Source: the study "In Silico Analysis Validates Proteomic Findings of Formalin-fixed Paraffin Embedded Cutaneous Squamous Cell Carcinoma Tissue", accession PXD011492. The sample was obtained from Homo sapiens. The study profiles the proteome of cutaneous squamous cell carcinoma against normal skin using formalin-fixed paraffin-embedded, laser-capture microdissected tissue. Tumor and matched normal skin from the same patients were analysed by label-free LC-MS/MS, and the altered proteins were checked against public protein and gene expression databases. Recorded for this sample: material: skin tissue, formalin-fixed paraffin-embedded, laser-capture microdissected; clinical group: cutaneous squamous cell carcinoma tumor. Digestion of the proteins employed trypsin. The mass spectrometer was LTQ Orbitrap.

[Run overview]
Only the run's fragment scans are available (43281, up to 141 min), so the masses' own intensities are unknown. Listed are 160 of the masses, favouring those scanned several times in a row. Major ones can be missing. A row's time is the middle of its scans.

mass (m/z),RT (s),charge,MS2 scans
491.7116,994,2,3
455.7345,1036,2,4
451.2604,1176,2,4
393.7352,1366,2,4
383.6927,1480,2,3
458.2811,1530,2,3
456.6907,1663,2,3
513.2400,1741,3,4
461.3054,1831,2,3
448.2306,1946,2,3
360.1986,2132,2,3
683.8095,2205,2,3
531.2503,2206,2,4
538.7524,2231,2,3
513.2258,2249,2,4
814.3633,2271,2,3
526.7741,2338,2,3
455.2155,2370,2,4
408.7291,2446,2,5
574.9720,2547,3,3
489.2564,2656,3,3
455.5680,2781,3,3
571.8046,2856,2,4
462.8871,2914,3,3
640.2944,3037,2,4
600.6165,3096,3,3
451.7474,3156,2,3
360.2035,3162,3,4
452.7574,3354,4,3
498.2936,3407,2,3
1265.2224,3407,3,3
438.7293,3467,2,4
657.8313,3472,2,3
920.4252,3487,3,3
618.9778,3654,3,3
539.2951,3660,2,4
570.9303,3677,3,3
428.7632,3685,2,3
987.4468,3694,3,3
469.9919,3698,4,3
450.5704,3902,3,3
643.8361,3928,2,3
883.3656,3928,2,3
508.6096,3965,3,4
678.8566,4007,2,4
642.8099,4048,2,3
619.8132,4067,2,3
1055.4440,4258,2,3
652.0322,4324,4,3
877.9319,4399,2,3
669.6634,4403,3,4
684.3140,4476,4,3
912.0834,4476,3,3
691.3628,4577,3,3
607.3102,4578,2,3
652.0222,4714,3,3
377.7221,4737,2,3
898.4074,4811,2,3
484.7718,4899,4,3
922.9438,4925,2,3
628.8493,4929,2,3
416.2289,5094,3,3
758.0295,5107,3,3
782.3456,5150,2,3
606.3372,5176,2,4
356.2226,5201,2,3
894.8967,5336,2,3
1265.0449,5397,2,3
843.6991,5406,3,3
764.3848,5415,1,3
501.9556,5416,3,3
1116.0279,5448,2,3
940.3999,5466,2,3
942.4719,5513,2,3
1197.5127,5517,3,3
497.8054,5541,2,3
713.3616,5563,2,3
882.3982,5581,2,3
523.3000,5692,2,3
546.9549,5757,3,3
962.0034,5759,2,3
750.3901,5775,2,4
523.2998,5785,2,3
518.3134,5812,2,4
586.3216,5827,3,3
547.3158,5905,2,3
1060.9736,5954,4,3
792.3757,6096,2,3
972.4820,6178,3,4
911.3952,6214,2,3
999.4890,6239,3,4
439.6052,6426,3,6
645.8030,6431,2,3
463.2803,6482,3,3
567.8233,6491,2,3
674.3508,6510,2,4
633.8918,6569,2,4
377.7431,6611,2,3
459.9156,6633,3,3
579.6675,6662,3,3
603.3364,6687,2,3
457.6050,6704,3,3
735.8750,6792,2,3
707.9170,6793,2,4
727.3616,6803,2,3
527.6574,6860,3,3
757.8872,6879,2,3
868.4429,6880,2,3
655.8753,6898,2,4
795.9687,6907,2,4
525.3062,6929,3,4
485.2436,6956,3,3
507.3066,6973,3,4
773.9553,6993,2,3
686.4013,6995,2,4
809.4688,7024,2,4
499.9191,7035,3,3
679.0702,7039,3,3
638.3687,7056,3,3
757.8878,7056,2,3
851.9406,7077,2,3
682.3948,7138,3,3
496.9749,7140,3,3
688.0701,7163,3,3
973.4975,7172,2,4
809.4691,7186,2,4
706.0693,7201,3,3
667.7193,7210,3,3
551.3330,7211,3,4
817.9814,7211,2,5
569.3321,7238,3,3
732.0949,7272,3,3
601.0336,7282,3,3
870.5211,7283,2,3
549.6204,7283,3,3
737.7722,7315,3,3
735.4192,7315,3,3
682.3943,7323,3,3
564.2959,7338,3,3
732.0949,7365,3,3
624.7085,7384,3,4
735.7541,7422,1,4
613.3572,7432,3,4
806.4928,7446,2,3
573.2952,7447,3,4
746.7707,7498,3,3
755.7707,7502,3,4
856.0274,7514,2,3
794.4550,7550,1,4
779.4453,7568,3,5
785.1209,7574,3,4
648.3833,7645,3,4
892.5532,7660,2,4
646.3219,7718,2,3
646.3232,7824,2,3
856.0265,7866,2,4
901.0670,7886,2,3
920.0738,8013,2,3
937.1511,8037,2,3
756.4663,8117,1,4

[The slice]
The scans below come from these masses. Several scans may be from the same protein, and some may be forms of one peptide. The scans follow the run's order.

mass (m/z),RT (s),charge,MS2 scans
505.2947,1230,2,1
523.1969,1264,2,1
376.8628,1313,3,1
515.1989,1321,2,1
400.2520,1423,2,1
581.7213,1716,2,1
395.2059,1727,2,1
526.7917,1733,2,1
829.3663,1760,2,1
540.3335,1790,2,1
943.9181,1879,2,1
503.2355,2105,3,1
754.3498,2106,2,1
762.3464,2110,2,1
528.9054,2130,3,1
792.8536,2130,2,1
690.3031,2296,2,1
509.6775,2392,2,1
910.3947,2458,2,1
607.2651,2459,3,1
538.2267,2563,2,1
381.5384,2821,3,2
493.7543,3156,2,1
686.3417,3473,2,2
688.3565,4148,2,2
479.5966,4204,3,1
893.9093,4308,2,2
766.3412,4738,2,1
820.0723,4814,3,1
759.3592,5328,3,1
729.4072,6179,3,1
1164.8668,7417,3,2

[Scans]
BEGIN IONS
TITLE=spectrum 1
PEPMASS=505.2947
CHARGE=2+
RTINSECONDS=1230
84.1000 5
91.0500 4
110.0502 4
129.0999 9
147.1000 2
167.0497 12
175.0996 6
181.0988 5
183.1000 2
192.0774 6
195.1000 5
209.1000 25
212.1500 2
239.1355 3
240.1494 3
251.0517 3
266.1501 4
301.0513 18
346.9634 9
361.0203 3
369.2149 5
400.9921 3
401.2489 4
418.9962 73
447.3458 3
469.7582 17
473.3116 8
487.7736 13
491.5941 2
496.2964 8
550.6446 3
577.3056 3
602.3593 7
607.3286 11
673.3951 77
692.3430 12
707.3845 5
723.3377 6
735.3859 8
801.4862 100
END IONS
Annotation:
b2 209.10
y7^2 401.25
y4 473.31
precursor-18^2 496.30
y5 602.36
y6 673.40
y7 801.49
Peptide: AHKAEGK(+14.02)VR [0.85]; else none of these [0.15]
Source protein: Peroxiredoxin-5, mitochondrial (PRDX5, P30044)

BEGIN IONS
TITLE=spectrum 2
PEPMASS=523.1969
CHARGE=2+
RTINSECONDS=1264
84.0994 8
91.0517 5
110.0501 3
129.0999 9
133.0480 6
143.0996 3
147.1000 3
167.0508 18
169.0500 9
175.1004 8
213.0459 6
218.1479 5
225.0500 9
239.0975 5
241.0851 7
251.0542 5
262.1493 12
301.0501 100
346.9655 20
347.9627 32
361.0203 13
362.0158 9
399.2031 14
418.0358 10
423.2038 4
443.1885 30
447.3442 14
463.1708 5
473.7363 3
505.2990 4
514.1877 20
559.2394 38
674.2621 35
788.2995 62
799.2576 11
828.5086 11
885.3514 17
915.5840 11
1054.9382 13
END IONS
Annotation:
y2 262.15
y3 399.20
y7^2 443.19
precursor-18^2 514.19
y4 559.24
y5 674.26
y6 788.30
y7 885.35
Peptide: C(+57.02)PNDC(+57.02)HSR [0.99]
Source protein: Tenascin (TNC, P24821)

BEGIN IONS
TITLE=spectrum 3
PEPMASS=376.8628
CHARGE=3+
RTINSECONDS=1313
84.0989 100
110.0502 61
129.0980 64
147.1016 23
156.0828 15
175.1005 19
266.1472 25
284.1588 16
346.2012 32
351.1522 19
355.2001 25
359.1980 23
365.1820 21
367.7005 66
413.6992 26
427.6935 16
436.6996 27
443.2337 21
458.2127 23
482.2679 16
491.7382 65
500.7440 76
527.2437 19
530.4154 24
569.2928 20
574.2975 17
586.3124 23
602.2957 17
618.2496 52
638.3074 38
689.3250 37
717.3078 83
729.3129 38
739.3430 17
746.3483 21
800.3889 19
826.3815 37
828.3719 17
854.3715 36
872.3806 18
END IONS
Annotation:
y7^2 443.23
b8^2 491.74
y8^2 500.74
b5-17 569.29
b5 586.31
b6-17 729.31
b6 746.35
b7-17 828.37
Peptide: KDK(+14.02)EAC(+57.02)VHK [0.60]; else KDKE(+14.02)AC(+57.02)VHK [0.25]; else none of these [0.15]
Source protein: Serotransferrin (TF, P02787), if the peptide is right

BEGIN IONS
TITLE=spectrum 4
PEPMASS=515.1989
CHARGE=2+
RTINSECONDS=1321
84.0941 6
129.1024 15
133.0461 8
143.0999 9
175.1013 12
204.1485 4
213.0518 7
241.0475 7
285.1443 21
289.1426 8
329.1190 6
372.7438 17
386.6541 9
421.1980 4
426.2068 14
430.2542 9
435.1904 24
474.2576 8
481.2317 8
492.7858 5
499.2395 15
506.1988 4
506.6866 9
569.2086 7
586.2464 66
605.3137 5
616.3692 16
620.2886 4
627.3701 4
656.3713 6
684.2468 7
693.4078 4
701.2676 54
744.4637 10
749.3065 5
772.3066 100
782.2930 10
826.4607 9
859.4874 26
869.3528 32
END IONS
Annotation:
b3 329.12
y6^2 386.65
y3 426.21
y7^2 435.19
precursor-18^2 506.20
precursor-17^2 506.69
y4-17 569.21
y4 586.25
y5-17 684.25
y5 701.27
y6 772.31
y7 869.35
Peptide: C(+57.02)PADC(+57.02)HNR [0.99]
Source protein: Tenascin (TNC, P24821)

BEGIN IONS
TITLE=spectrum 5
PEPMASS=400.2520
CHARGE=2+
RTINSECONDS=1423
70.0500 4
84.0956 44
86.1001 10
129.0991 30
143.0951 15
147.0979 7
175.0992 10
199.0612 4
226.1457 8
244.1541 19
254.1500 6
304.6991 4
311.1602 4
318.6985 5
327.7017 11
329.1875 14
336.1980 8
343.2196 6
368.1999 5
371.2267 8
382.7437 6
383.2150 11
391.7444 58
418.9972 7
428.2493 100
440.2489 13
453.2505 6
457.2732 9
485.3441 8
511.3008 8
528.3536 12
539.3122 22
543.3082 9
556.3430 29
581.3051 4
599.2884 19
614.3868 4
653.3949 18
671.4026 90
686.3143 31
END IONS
Annotation:
int. EK(+14.02)V 371.23
precursor-17^2 391.74
int. GEK(+14.02)V 428.25
b4-17 440.25
b4 457.27
y4 485.34
b5-17 539.31
b5 556.34
y5 614.39
b6 653.39
y6 671.40
Peptide: KGEK(+14.02)VPK [0.85]; else none of these [0.15]
Source protein: Non-histone chromosomal protein HMG-17 (HMGN2, P05204)

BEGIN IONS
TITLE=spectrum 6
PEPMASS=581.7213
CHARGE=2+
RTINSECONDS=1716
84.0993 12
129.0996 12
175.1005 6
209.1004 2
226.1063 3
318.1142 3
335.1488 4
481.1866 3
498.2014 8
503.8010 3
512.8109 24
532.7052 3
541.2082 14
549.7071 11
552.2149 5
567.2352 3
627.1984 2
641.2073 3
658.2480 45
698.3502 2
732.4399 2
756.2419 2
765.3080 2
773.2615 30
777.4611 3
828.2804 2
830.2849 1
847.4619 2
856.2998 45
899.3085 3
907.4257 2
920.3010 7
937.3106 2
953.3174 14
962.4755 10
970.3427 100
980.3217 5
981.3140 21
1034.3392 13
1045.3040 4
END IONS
Annotation:
y2 335.15
y3-17 481.19
y3 498.20
y4-17 641.21
y4 658.25
y5-17 756.24
y5 773.26
y6-64 856.30
y6 920.30
y7-64 970.34
y7 1034.34
Peptide: KNM(+15.99)DC(+57.02)YC(+57.02)R [0.99]
Source protein: Neutrophil defensin 3 (DEFA3, P59666)

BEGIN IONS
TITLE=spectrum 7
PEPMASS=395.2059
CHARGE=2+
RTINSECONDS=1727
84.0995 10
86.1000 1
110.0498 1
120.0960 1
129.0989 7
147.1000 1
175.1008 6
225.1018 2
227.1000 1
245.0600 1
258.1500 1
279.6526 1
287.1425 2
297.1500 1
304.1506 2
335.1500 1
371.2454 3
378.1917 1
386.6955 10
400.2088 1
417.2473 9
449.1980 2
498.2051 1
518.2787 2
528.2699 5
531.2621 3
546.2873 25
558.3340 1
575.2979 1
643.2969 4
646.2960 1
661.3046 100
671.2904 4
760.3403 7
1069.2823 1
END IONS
Annotation:
b2-17 227.10
precursor-17^2 386.70
b6 528.27
y6 546.29
b7 643.30
y7 661.30
Peptide: KDGLGGDK [0.50]; else none of these [0.50]
Source protein: Metabotropic glycine receptor (GPR158, Q5T848), if the peptide is right

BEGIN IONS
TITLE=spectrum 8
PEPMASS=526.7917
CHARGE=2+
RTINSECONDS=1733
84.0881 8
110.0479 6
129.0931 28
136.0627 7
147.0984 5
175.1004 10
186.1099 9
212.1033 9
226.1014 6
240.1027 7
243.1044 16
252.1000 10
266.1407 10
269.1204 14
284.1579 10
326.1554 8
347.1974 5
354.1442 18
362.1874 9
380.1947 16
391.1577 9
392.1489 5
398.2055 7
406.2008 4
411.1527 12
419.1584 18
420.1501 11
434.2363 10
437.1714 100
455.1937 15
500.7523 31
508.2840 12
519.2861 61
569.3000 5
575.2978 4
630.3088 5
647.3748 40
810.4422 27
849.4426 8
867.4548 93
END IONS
Annotation:
b4 406.20
y8^2 434.24
y5 519.29
y6 647.37
y7 810.44
y8-18 849.44
y8 867.45
Peptide: GKGYKGVTSR [0.90]
Source protein: Large ribosomal subunit protein uL3 (RPL3, P39023)

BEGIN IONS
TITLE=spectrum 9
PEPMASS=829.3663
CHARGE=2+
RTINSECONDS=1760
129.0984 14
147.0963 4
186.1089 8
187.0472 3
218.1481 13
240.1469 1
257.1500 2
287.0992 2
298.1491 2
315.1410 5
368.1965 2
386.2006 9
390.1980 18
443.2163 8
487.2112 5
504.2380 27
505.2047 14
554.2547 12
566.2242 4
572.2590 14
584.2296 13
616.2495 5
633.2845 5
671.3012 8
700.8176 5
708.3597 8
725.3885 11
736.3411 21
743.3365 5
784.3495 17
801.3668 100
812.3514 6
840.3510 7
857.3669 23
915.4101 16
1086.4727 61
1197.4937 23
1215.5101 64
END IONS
Annotation:
y2 218.15
int. AGKE 386.20
y4 390.20
b5 443.22
y5-17 487.21
y5 504.24
b6-18 554.25
b6 572.26
int. PAENGD 584.23
y6-17 616.25
y6 633.28
y14^2 700.82
y15^2 736.34
b8 743.34
y8-17 784.35
y8 801.37
b9-17 840.35
b9 857.37
y9 915.41
y11 1086.47
y12-18 1197.49
y12 1215.51
Peptide: ADAGKEGNNPAENGDAK [0.99]
Source protein: Non-histone chromosomal protein HMG-17 (HMGN2, P05204)

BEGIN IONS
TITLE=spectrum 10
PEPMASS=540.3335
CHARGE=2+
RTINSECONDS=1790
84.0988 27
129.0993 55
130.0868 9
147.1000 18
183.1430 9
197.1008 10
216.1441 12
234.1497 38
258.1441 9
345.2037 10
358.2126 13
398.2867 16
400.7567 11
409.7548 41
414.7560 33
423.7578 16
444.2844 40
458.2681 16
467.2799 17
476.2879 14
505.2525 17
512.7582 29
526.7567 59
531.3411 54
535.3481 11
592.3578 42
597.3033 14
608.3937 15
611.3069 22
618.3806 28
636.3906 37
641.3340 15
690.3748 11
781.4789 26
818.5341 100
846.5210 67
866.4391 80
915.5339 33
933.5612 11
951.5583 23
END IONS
Annotation:
y1-17 130.09
b3 398.29
b7-18^2 414.76
y4 444.28
b8^2 467.28
precursor-18^2 531.34
b4 535.35
a5 608.39
b5-18 618.38
b5 636.39
a7 818.53
b7 846.52
b8 933.56
Peptide: IKRHTPLSK [0.98]
Source protein: Small ubiquitin-related modifier 2 (SUMO2, P61956) (or a close relative)

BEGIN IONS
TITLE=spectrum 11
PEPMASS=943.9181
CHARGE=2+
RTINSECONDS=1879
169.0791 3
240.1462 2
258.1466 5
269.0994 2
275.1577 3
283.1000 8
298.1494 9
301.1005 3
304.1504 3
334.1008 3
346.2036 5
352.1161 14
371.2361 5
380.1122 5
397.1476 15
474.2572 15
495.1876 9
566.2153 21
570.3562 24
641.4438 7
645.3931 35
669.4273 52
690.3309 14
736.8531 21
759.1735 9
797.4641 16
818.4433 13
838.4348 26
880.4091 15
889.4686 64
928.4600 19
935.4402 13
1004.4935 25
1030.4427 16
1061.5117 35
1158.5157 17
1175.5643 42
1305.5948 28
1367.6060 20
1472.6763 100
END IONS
Annotation:
y2-17 258.15
b3-18 283.10
y3 346.20
b4-18 397.15
y4 474.26
b5-17 495.19
b6-17 566.22
y6 690.33
y14^2 736.85
y7 818.44
y8 889.47
y9 1004.49
y10 1061.51
y11-17 1158.52
y11 1175.56
y14 1472.68
Peptide: EGNNPAENGDAKTDQAQK [0.90]
Source protein: Non-histone chromosomal protein HMG-17 (HMGN2, P05204)

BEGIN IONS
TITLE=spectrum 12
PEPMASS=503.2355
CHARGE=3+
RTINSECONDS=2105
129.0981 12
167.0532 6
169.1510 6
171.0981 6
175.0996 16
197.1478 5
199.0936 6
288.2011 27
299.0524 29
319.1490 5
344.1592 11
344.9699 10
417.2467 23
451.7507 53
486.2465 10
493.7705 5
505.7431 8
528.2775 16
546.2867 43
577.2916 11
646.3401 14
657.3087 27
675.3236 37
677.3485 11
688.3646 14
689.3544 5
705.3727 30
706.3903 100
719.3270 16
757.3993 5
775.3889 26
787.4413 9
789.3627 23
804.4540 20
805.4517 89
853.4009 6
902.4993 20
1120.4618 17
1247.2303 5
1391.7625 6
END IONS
Annotation:
y2 288.20
y3 417.25
b4-17 486.25
y4-18 528.28
y4 546.29
y5-18 657.31
y5 675.32
b6 719.33
y6 789.36
y9 1120.46
Peptide: KMKDTDNEEEIR [0.99]
Source protein: Calmodulin-like protein 3 (CALML3, P27482)

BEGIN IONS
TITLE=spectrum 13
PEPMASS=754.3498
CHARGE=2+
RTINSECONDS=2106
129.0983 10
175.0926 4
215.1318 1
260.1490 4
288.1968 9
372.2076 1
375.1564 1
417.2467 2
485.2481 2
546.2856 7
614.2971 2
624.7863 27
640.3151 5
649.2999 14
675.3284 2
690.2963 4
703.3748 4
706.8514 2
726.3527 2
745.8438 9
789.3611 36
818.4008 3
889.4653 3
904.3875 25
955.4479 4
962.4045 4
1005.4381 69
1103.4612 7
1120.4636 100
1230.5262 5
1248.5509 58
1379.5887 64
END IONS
The same neutral mass as scan 12, in a different charge state and at about the same time. Shared peaks include scan 12's y2, y3, y4, y5, y6 and y9.
Annotation:
y2 288.20
y3 417.25
b4-18 485.25
y4 546.29
y10^2 624.79
y5 675.33
y11^2 690.30
precursor-17^2 745.84
y6 789.36
y7 904.39
b8 962.40
y8 1005.44
y9-17 1103.46
y9 1120.46
y10-18 1230.53
y10 1248.55
y11 1379.59
Peptide: KMKDTDNEEEIR [0.99]
Source protein: Calmodulin-like protein 3 (CALML3, P27482)

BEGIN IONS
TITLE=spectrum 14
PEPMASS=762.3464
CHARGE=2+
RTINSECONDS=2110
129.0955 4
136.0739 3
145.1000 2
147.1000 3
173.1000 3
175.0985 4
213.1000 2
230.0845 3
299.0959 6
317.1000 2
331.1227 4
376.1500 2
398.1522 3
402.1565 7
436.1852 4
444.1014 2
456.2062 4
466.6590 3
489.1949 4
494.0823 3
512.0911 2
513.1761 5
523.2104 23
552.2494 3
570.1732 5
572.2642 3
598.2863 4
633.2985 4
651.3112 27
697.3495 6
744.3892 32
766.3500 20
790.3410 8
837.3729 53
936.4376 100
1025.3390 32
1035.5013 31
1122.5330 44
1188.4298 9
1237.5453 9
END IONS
Annotation:
a2 145.10
int. TND 331.12
b4 402.16
y3 436.19
b5 489.19
y4 523.21
y5-18 633.30
y5 651.31
y6 766.35
y7 837.37
y8 936.44
y9 1035.50
y10 1122.53
y11 1237.55
Peptide: ATNDSVVADKSC(+57.02)EK [0.99]
Source protein: Proteasome subunit beta type-10 (PSMB10, P40306)

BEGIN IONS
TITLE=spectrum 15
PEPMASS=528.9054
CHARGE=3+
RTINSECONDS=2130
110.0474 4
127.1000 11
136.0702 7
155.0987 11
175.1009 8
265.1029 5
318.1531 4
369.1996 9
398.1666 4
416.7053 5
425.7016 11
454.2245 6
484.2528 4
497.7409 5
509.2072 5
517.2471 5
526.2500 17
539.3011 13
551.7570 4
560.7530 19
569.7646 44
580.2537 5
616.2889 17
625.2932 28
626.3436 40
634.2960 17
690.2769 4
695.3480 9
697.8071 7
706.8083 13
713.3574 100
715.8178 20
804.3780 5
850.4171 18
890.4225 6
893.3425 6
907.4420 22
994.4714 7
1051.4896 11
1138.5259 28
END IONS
Annotation:
y3 369.20
y8-18^2 416.71
y9^2 454.22
y10^2 497.74
y11-18^2 517.25
y11^2 526.25
y5 539.30
y12^2 569.76
y7-18 695.35
y14-18^2 706.81
y7 713.36
y14^2 715.82
y8 850.42
y9-17 890.42
y9 907.44
y10 994.47
y11 1051.49
y12 1138.53
Peptide: GPYESGSGHSSGLGHR [0.99]
Source protein: Hornerin (HRNR, Q86YZ3)

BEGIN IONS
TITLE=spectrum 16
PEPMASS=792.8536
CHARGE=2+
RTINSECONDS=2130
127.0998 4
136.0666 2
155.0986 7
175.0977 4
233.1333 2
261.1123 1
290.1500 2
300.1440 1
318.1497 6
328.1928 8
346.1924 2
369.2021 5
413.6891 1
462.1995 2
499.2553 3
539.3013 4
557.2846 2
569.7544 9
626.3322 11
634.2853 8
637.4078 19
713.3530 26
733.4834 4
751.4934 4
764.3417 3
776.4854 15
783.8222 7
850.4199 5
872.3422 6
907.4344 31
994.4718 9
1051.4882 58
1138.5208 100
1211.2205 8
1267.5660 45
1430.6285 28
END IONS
Same neutral mass as scan 15, in a different charge state and at about the same time. Shared peaks include that scan's y3, y5, y7, y8, y9, y10, y11 and y12.
Annotation:
a3 290.15
y3 369.20
y5 539.30
y6 626.33
y13^2 634.29
y7 713.35
y15^2 764.34
y8 850.42
b9 872.34
y9 907.43
y10 994.47
y11 1051.49
y12 1138.52
y13 1267.57
y14 1430.63
Peptide: GPYESGSGHSSGLGHR [0.99]
Source protein: Hornerin (HRNR, Q86YZ3)

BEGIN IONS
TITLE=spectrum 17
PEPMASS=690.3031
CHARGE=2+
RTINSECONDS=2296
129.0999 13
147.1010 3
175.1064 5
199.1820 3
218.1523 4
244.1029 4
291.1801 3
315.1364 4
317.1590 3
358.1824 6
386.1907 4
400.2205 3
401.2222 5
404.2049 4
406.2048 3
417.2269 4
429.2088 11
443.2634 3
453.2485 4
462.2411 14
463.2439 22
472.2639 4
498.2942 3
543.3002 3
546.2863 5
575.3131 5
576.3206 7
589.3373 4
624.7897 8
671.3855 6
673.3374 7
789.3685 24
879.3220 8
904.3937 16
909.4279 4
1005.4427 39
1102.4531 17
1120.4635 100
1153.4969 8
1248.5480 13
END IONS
Compared with scan 12, this peptide measures about 128.09 Da lighter. Recurring here: scan 12's y4, y6 and y9.
Annotation:
y6-18^2 386.19
y3-17 400.22
y4 546.29
y10^2 624.79
y6 789.37
y7 904.39
y8 1005.44
y9-18 1102.45
y9 1120.46
y10 1248.55
Peptide: MKDTDNEEEIR [0.99]
Source protein: Calmodulin-like protein 3 (CALML3, P27482)

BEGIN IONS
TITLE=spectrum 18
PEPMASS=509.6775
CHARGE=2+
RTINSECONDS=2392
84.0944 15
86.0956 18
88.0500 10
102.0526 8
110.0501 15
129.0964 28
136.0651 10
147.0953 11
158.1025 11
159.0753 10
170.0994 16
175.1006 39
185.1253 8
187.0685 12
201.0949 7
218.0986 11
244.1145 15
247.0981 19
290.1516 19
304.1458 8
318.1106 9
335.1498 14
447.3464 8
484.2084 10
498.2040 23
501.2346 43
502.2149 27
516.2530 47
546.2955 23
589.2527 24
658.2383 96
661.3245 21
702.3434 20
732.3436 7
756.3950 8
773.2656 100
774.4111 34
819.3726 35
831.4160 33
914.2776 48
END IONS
Against scan 6, this peptide measures about 144.09 Da lighter. The peaks in common include that scan's y2, y3, y4 and y5.
Annotation:
a2 218.10
y2 335.15
y3 498.20
y4 658.24
y5 773.27
Peptide: NMDC(+57.02)YC(+57.02)R [0.95]
Source protein: Neutrophil defensin 3 (DEFA3, P59666)

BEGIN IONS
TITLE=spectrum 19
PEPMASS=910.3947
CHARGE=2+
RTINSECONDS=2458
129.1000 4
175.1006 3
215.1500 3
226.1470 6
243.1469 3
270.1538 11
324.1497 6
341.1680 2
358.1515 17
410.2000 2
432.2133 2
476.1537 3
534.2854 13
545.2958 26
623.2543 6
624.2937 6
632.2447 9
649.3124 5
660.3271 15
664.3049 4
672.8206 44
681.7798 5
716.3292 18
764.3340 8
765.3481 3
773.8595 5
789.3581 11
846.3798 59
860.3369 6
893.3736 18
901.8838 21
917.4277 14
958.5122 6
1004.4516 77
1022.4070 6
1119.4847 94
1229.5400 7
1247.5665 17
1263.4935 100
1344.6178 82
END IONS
Annotation:
y3 432.21
b5 476.15
y4 545.30
y10^2 624.29
y5 660.33
y11-17^2 664.30
y11^2 672.82
y12^2 716.33
y13-17^2 765.35
y13^2 773.86
y6 789.36
precursor-17^2 901.88
y7 917.43
y8 1004.45
y9 1119.48
y10-18 1229.54
y10 1247.57
y11 1344.62
Peptide: GTDDSPKDSQEDLQER [0.99]
Source protein: Transcription elongation factor A protein-like 3 (TCEAL3, Q969E4) (or a close relative)

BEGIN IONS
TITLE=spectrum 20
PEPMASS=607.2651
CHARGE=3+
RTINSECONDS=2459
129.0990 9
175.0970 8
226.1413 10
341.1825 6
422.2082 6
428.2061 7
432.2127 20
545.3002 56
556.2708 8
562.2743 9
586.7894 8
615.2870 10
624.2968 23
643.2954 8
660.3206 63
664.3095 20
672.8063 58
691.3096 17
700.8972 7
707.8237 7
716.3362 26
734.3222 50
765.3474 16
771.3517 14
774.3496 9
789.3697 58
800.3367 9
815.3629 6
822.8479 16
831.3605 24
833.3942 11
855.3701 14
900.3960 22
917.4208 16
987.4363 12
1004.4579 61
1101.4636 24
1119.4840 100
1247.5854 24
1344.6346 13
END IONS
Same neutral mass as scan 19, at another charge and at about the same time. The peaks in common include that scan's y7, y8, y9, y10, y10^2, y11, y11^2 and y12^2.
Annotation:
int. PKD 341.18
y3 432.21
y4 545.30
int. PKDSQ 556.27
y10-18^2 615.29
y10^2 624.30
y5-17 643.30
y5 660.32
y11-17^2 664.31
y11^2 672.81
y12-17^2 707.82
y12^2 716.34
y13-17^2 765.35
y6-18 771.35
y6 789.37
y14-17^2 822.85
y14^2 831.36
y7-17 900.40
y7 917.42
y8-17 987.44
y8 1004.46
y9-18 1101.46
y9 1119.48
y10 1247.59
y11 1344.63
Peptide: GTDDSPKDSQEDLQER [0.99]
Source protein: Transcription elongation factor A protein-like 3 (TCEAL3, Q969E4) (or a close relative)

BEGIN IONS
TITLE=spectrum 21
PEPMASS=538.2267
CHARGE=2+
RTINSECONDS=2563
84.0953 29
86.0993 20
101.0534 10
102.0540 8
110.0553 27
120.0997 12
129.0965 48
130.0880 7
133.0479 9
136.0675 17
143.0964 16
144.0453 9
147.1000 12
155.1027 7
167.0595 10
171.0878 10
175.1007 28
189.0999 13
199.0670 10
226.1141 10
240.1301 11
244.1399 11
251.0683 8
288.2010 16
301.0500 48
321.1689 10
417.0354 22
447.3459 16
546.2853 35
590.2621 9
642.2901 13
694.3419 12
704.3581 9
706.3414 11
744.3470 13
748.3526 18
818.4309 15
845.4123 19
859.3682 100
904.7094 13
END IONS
Annotation: none made
Peptide: no peptide assigned

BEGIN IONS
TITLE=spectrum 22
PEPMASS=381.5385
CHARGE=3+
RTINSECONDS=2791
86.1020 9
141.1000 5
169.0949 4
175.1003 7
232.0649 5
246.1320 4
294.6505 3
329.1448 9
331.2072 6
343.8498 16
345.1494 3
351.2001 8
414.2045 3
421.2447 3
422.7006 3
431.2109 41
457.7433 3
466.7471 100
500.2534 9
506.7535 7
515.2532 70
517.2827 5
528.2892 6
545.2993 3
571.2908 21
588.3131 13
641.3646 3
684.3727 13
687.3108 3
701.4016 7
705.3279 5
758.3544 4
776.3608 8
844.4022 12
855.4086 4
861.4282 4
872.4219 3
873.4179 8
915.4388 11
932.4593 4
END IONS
Annotation:
int. PA-28 141.10
int. PA 169.09
y6^2 351.20
int. AGER 414.20
y7-17^2 422.70
y7^2 431.21
y8-18^2 457.74
y8^2 466.75
y4-17 500.25
y9-17^2 506.75
y9^2 515.25
y4 517.28
y5-17 571.29
y5 588.31
y6-17 684.37
y6 701.40
y7-17 844.40
y7 861.43
y8-17 915.44
y8 932.46
Peptide: IPAC(+57.02)IAGERR [0.99]
Source protein: Neutrophil defensin 3 (DEFA3, P59666) (or a close relative)

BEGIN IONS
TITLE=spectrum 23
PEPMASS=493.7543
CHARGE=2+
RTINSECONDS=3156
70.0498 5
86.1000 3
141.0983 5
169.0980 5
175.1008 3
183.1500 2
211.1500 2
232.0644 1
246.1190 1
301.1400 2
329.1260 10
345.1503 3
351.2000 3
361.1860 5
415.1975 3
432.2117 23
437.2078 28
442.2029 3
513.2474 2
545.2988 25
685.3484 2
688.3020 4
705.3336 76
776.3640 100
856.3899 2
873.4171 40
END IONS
Relative to scan 22, the neutral mass is about 156.10 Da lighter. Shifted by that mass: that scan's y4 to 361.19 (y3 here), y5 to 432.21 (y4 here), y6 to 545.30 (y5 here), y7 to 705.33 (y6 here), y8 to 776.36 (y7 here).
Annotation:
a2 183.15
int. PAC(+57.02) 329.13
y3 361.19
y4-17 415.20
y4 432.21
y8^2 437.21
b4 442.20
int. PAC(+57.02)IA 513.25
y5 545.30
y6-17 688.30
y6 705.33
y7 776.36
y8-17 856.39
y8 873.42
Peptide: IPAC(+57.02)IAGER [0.99]
Source protein: Neutrophil defensin 3 (DEFA3, P59666) (or a close relative)

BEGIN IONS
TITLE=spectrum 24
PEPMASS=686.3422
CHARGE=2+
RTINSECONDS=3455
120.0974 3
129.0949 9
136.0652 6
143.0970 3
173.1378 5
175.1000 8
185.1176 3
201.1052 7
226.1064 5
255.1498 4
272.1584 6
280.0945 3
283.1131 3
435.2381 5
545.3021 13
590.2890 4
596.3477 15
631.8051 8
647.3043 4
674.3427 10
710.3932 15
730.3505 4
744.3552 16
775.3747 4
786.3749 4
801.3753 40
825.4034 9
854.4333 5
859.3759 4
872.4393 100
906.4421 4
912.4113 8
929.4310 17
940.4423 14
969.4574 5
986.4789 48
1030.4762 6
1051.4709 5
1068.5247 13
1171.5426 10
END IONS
Annotation:
y4 545.30
y5 674.34
y7-18 854.43
y7 872.44
y8-17 969.46
y8 986.48
Peptide: SLGQNPTEAE(+57.02)LR [0.35]; else none of these [0.65]
Source protein: Calmodulin-like protein 3 (CALML3, P27482), if the peptide is right

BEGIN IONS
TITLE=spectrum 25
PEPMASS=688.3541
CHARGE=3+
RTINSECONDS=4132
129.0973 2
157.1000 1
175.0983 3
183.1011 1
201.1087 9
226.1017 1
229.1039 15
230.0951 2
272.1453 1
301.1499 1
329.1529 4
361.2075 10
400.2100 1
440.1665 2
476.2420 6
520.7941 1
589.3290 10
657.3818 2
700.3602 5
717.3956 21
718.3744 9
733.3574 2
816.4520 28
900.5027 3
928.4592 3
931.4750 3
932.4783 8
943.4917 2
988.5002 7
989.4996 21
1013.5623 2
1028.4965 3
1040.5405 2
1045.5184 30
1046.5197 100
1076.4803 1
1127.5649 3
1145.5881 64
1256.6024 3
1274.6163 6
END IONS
Annotation:
y5 589.33
b6 718.37
Peptide: (+57.02)-SKFANLNEQAARSTEAIR [0.30]; else none of these [0.70]
Source protein: Alpha-internexin (INA, Q16352), if the peptide is right

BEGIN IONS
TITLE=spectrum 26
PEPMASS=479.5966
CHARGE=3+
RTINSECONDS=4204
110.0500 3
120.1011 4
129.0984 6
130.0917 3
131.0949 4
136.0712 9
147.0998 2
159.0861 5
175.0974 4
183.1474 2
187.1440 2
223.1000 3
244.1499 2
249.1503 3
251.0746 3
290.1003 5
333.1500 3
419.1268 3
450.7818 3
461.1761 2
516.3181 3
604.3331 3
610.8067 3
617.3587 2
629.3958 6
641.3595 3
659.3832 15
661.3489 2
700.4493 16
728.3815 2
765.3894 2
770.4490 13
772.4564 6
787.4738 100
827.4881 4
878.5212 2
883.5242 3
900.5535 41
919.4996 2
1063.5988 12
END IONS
Annotation:
y8^2 450.78
y4 516.32
y11^2 604.33
y5 629.40
y6 700.45
y7-17 770.45
y7 787.47
y8-17 883.52
y8 900.55
y9 1063.60
Peptide: ASAGSYISALRVNK [0.90]
Source protein: Proteasome subunit beta type-8 (PSMB8, P28062)

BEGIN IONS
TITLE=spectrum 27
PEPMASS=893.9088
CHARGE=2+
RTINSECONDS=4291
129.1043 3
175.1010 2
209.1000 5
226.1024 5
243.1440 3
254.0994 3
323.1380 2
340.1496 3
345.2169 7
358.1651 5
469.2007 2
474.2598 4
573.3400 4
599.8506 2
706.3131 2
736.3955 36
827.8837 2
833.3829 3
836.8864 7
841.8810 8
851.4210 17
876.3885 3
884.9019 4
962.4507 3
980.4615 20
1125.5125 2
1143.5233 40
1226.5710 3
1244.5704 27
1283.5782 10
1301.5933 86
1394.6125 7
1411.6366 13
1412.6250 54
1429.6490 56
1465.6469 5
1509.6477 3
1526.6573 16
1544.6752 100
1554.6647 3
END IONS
Annotation:
b2 243.14
b3 358.17
b4-17 469.20
y4 474.26
y6 736.40
y14-18^2 827.88
y14^2 836.89
y7 851.42
precursor-18^2 884.90
y8-18 962.45
y8 980.46
y9-18 1125.51
y9 1143.52
y10-18 1226.57
y10 1244.57
y11-18 1283.58
y11 1301.59
y12-18 1411.64
y12-17 1412.63
y12 1429.65
y13-18 1526.66
y13 1544.68
Peptide: NKDQGTYEDYVEGLR [0.99]
Source protein: Myosin light polypeptide 6 (MYL6, P60660)

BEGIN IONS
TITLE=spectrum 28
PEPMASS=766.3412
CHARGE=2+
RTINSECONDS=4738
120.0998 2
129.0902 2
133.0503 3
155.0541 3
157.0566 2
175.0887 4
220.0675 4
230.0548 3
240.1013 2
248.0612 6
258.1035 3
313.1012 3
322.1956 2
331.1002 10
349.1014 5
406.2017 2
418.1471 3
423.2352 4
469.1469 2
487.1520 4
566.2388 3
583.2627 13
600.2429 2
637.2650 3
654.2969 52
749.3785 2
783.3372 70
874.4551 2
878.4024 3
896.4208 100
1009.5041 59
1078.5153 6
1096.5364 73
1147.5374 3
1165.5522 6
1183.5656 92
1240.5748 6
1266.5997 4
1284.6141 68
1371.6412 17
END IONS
Annotation:
b2-18 230.05
b3-18 331.10
y3-17 406.20
y3 423.24
y4-17 566.24
y4 583.26
y5-17 637.27
y5 654.30
y6 783.34
y7 896.42
y8 1009.50
y9-18 1078.52
y9 1096.54
y10-18 1165.55
y10 1183.57
y11-18 1266.60
y11 1284.61
y12 1371.64
Peptide: C(+57.02)STSSLLEAC(+57.02)TFR [0.99]
Source protein: Serotransferrin (TF, P02787)

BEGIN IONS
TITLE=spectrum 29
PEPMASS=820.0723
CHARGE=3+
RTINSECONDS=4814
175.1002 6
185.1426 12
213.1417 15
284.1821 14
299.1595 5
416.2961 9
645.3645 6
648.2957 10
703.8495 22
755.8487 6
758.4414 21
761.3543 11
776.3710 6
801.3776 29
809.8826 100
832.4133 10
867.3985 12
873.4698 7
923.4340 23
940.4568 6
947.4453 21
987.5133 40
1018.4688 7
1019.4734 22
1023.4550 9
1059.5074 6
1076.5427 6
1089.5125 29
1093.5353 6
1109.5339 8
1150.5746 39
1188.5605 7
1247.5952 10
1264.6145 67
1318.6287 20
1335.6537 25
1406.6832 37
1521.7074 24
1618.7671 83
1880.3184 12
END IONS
Annotation:
y3 416.30
y5 645.36
y12^2 703.85
y6 758.44
y13^2 761.35
y14-17^2 801.38
y14^2 809.88
y15^2 867.40
y7 873.47
y8 987.51
y9 1150.57
y10-17 1247.60
y10 1264.61
y11-17 1318.63
y11 1335.65
y12 1406.68
y13 1521.71
y14 1618.77
Peptide: VIAINVDDPDAANYNDINDVK(+14.02)R [0.85]; else none of these [0.15]
Source protein: Inorganic pyrophosphatase (PPA1, Q15181)

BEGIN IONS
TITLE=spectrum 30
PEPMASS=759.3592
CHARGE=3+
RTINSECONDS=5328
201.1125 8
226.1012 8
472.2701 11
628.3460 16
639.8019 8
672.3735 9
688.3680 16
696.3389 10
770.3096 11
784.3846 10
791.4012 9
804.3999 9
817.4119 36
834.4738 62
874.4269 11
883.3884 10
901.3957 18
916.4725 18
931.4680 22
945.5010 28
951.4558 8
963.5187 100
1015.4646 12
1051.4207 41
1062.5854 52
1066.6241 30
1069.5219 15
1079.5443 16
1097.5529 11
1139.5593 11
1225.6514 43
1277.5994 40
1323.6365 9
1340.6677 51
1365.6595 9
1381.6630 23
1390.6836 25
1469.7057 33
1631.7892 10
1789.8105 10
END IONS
Against scan 27, the neutral mass is about 489.25 Da heavier. Shifted by that mass: scan 27's y4 to 963.52 (y8 here), y6 to 1225.65 (y10 here), y7 to 1340.67 (y11 here), y8 to 1469.71 (y12 here).
Annotation:
y7 834.47
y8-18 945.50
y16-17^2 951.46
y8 963.52
b9 1051.42
y9 1062.59
y10 1225.65
y11-17 1323.64
y11 1340.67
y12 1469.71
Peptide: NKDQGTYEDYVEGLRVFDK [0.90]
Source protein: Myosin light polypeptide 6 (MYL6, P60660)

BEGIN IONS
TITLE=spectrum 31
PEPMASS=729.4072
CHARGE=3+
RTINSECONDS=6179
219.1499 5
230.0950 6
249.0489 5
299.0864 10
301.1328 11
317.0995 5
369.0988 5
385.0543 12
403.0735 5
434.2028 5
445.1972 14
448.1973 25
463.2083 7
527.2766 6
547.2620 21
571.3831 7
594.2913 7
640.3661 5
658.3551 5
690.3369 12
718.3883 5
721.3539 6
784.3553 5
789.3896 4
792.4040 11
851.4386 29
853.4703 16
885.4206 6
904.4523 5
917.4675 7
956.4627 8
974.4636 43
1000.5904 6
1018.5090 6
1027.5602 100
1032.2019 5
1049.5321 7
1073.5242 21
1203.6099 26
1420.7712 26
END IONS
Annotation:
b2 301.13
b3 448.20
int. PGTTAV 527.28
b4 547.26
y5 571.38
b8-18 885.42
b9-18 956.46
b9 974.46
y9 1000.59
b10 1073.52
Peptide: YHFVPGTTAVLTQTVKPLTL [0.90]
Source protein: Proteasome subunit beta type-10 (PSMB10, P40306)

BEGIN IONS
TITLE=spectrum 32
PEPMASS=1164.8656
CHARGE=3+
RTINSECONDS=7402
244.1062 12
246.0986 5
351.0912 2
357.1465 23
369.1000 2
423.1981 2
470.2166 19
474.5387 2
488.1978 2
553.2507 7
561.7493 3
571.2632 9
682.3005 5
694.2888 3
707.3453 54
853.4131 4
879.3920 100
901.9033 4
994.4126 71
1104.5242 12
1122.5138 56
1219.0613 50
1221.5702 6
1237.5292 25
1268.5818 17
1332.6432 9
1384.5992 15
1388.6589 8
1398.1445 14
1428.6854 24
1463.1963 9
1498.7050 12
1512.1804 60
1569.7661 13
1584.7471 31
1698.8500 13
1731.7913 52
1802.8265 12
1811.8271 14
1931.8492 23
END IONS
Annotation:
b3 357.15
b4 470.22
int. TEEQ 488.20
b5-18 553.25
y10^2 561.75
b5 571.26
b6-18 682.30
y6 707.35
y8 879.39
y16^2 901.90
y9 994.41
y10-18 1104.52
y10 1122.51
y21^2 1219.06
y11 1237.53
y22^2 1268.58
y23^2 1332.64
y12 1384.60
y24-17^2 1388.66
y26^2 1512.18
y14 1584.75
y15 1731.79
y16 1802.83
y17 1931.85
Peptide: (+42.01)-ADQLTEEQVTEFKEAFSLFDKDGDGC(+57.02)ITTR [0.99]
Source protein: Calmodulin-like protein 3 (CALML3, P27482)

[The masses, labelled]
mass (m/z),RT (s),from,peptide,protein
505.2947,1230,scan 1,AHKAEGK(+14.02)VR,PRDX5
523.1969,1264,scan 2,C(+57.02)PNDC(+57.02)HSR,TNC
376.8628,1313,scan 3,KDK(+14.02)EAC(+57.02)VHK (uncertain),"TF, if the peptide is right"
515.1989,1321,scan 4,C(+57.02)PADC(+57.02)HNR,TNC
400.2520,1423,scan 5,KGEK(+14.02)VPK,HMGN2
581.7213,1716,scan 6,KNM(+15.99)DC(+57.02)YC(+57.02)R,DEFA3
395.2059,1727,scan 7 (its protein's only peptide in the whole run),KDGLGGDK (uncertain),"GPR158, if the peptide is right (rests on one peptide)"
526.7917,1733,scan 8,GKGYKGVTSR,RPL3
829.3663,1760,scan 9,ADAGKEGNNPAENGDAK,HMGN2
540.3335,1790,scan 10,IKRHTPLSK,SUMO2 (or a close relative)
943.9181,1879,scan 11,EGNNPAENGDAKTDQAQK,HMGN2
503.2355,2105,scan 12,KMKDTDNEEEIR,CALML3
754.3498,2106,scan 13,KMKDTDNEEEIR,CALML3
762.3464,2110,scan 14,ATNDSVVADKSC(+57.02)EK,PSMB10
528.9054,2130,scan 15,GPYESGSGHSSGLGHR,HRNR
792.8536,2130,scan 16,GPYESGSGHSSGLGHR,HRNR
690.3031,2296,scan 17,MKDTDNEEEIR,CALML3
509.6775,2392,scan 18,NMDC(+57.02)YC(+57.02)R,DEFA3
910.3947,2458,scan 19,GTDDSPKDSQEDLQER,TCEAL3 (or a close relative)
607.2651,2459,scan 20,GTDDSPKDSQEDLQER,TCEAL3 (or a close relative)
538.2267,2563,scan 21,unlabelled,-
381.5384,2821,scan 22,IPAC(+57.02)IAGERR,DEFA3 (or a close relative)
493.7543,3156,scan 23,IPAC(+57.02)IAGER,DEFA3 (or a close relative)
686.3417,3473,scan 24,SLGQNPTEAE(+57.02)LR (only a guess),"CALML3, if the peptide is right"
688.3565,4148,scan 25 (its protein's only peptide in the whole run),(+57.02)-SKFANLNEQAARSTEAIR (only a guess),"INA, if the peptide is right (rests on one peptide)"
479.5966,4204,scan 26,ASAGSYISALRVNK,PSMB8
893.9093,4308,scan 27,NKDQGTYEDYVEGLR,MYL6
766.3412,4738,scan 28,C(+57.02)STSSLLEAC(+57.02)TFR,TF
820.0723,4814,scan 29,VIAINVDDPDAANYNDINDVK(+14.02)R,PPA1
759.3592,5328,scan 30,NKDQGTYEDYVEGLRVFDK,MYL6
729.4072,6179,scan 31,YHFVPGTTAVLTQTVKPLTL,PSMB10
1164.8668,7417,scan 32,(+42.01)-ADQLTEEQVTEFKEAFSLFDKDGDGC(+57.02)ITTR,CALML3

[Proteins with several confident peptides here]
- Scans 2 and 4: 2 peptides of Tenascin (TNC, P24821). These scans cover residues 377-384 and 439-446 of its 2201 residues.
- Scans 5, 9 and 11: 3 peptides of Non-histone chromosomal protein HMG-17 (HMGN2, P05204). These scans cover residues 48-54 and 60-82 of its 90 residues.
- Scans 6, 18, 22 and 23: 4 peptides of Neutrophil defensin 3 (DEFA3, P59666). These scans cover residues 62-79 of its 94 residues. 2 of the peptides could also come from a close relative.
- Scans 12, 13, 17 and 32: 3 peptides of Calmodulin-like protein 3 (CALML3, P27482). These scans cover residues 2-31 and 76-87 of its 149 residues. Scan 24 may belong here too.
- Scans 14 and 31: 2 peptides of Proteasome subunit beta type-10 (PSMB10, P40306). These scans cover residues 59-72 and 241-260 of its 273 residues.
- Scans 27 and 30: 2 peptides of Myosin light polypeptide 6 (MYL6, P60660). These scans cover residues 80-98 of its 151 residues.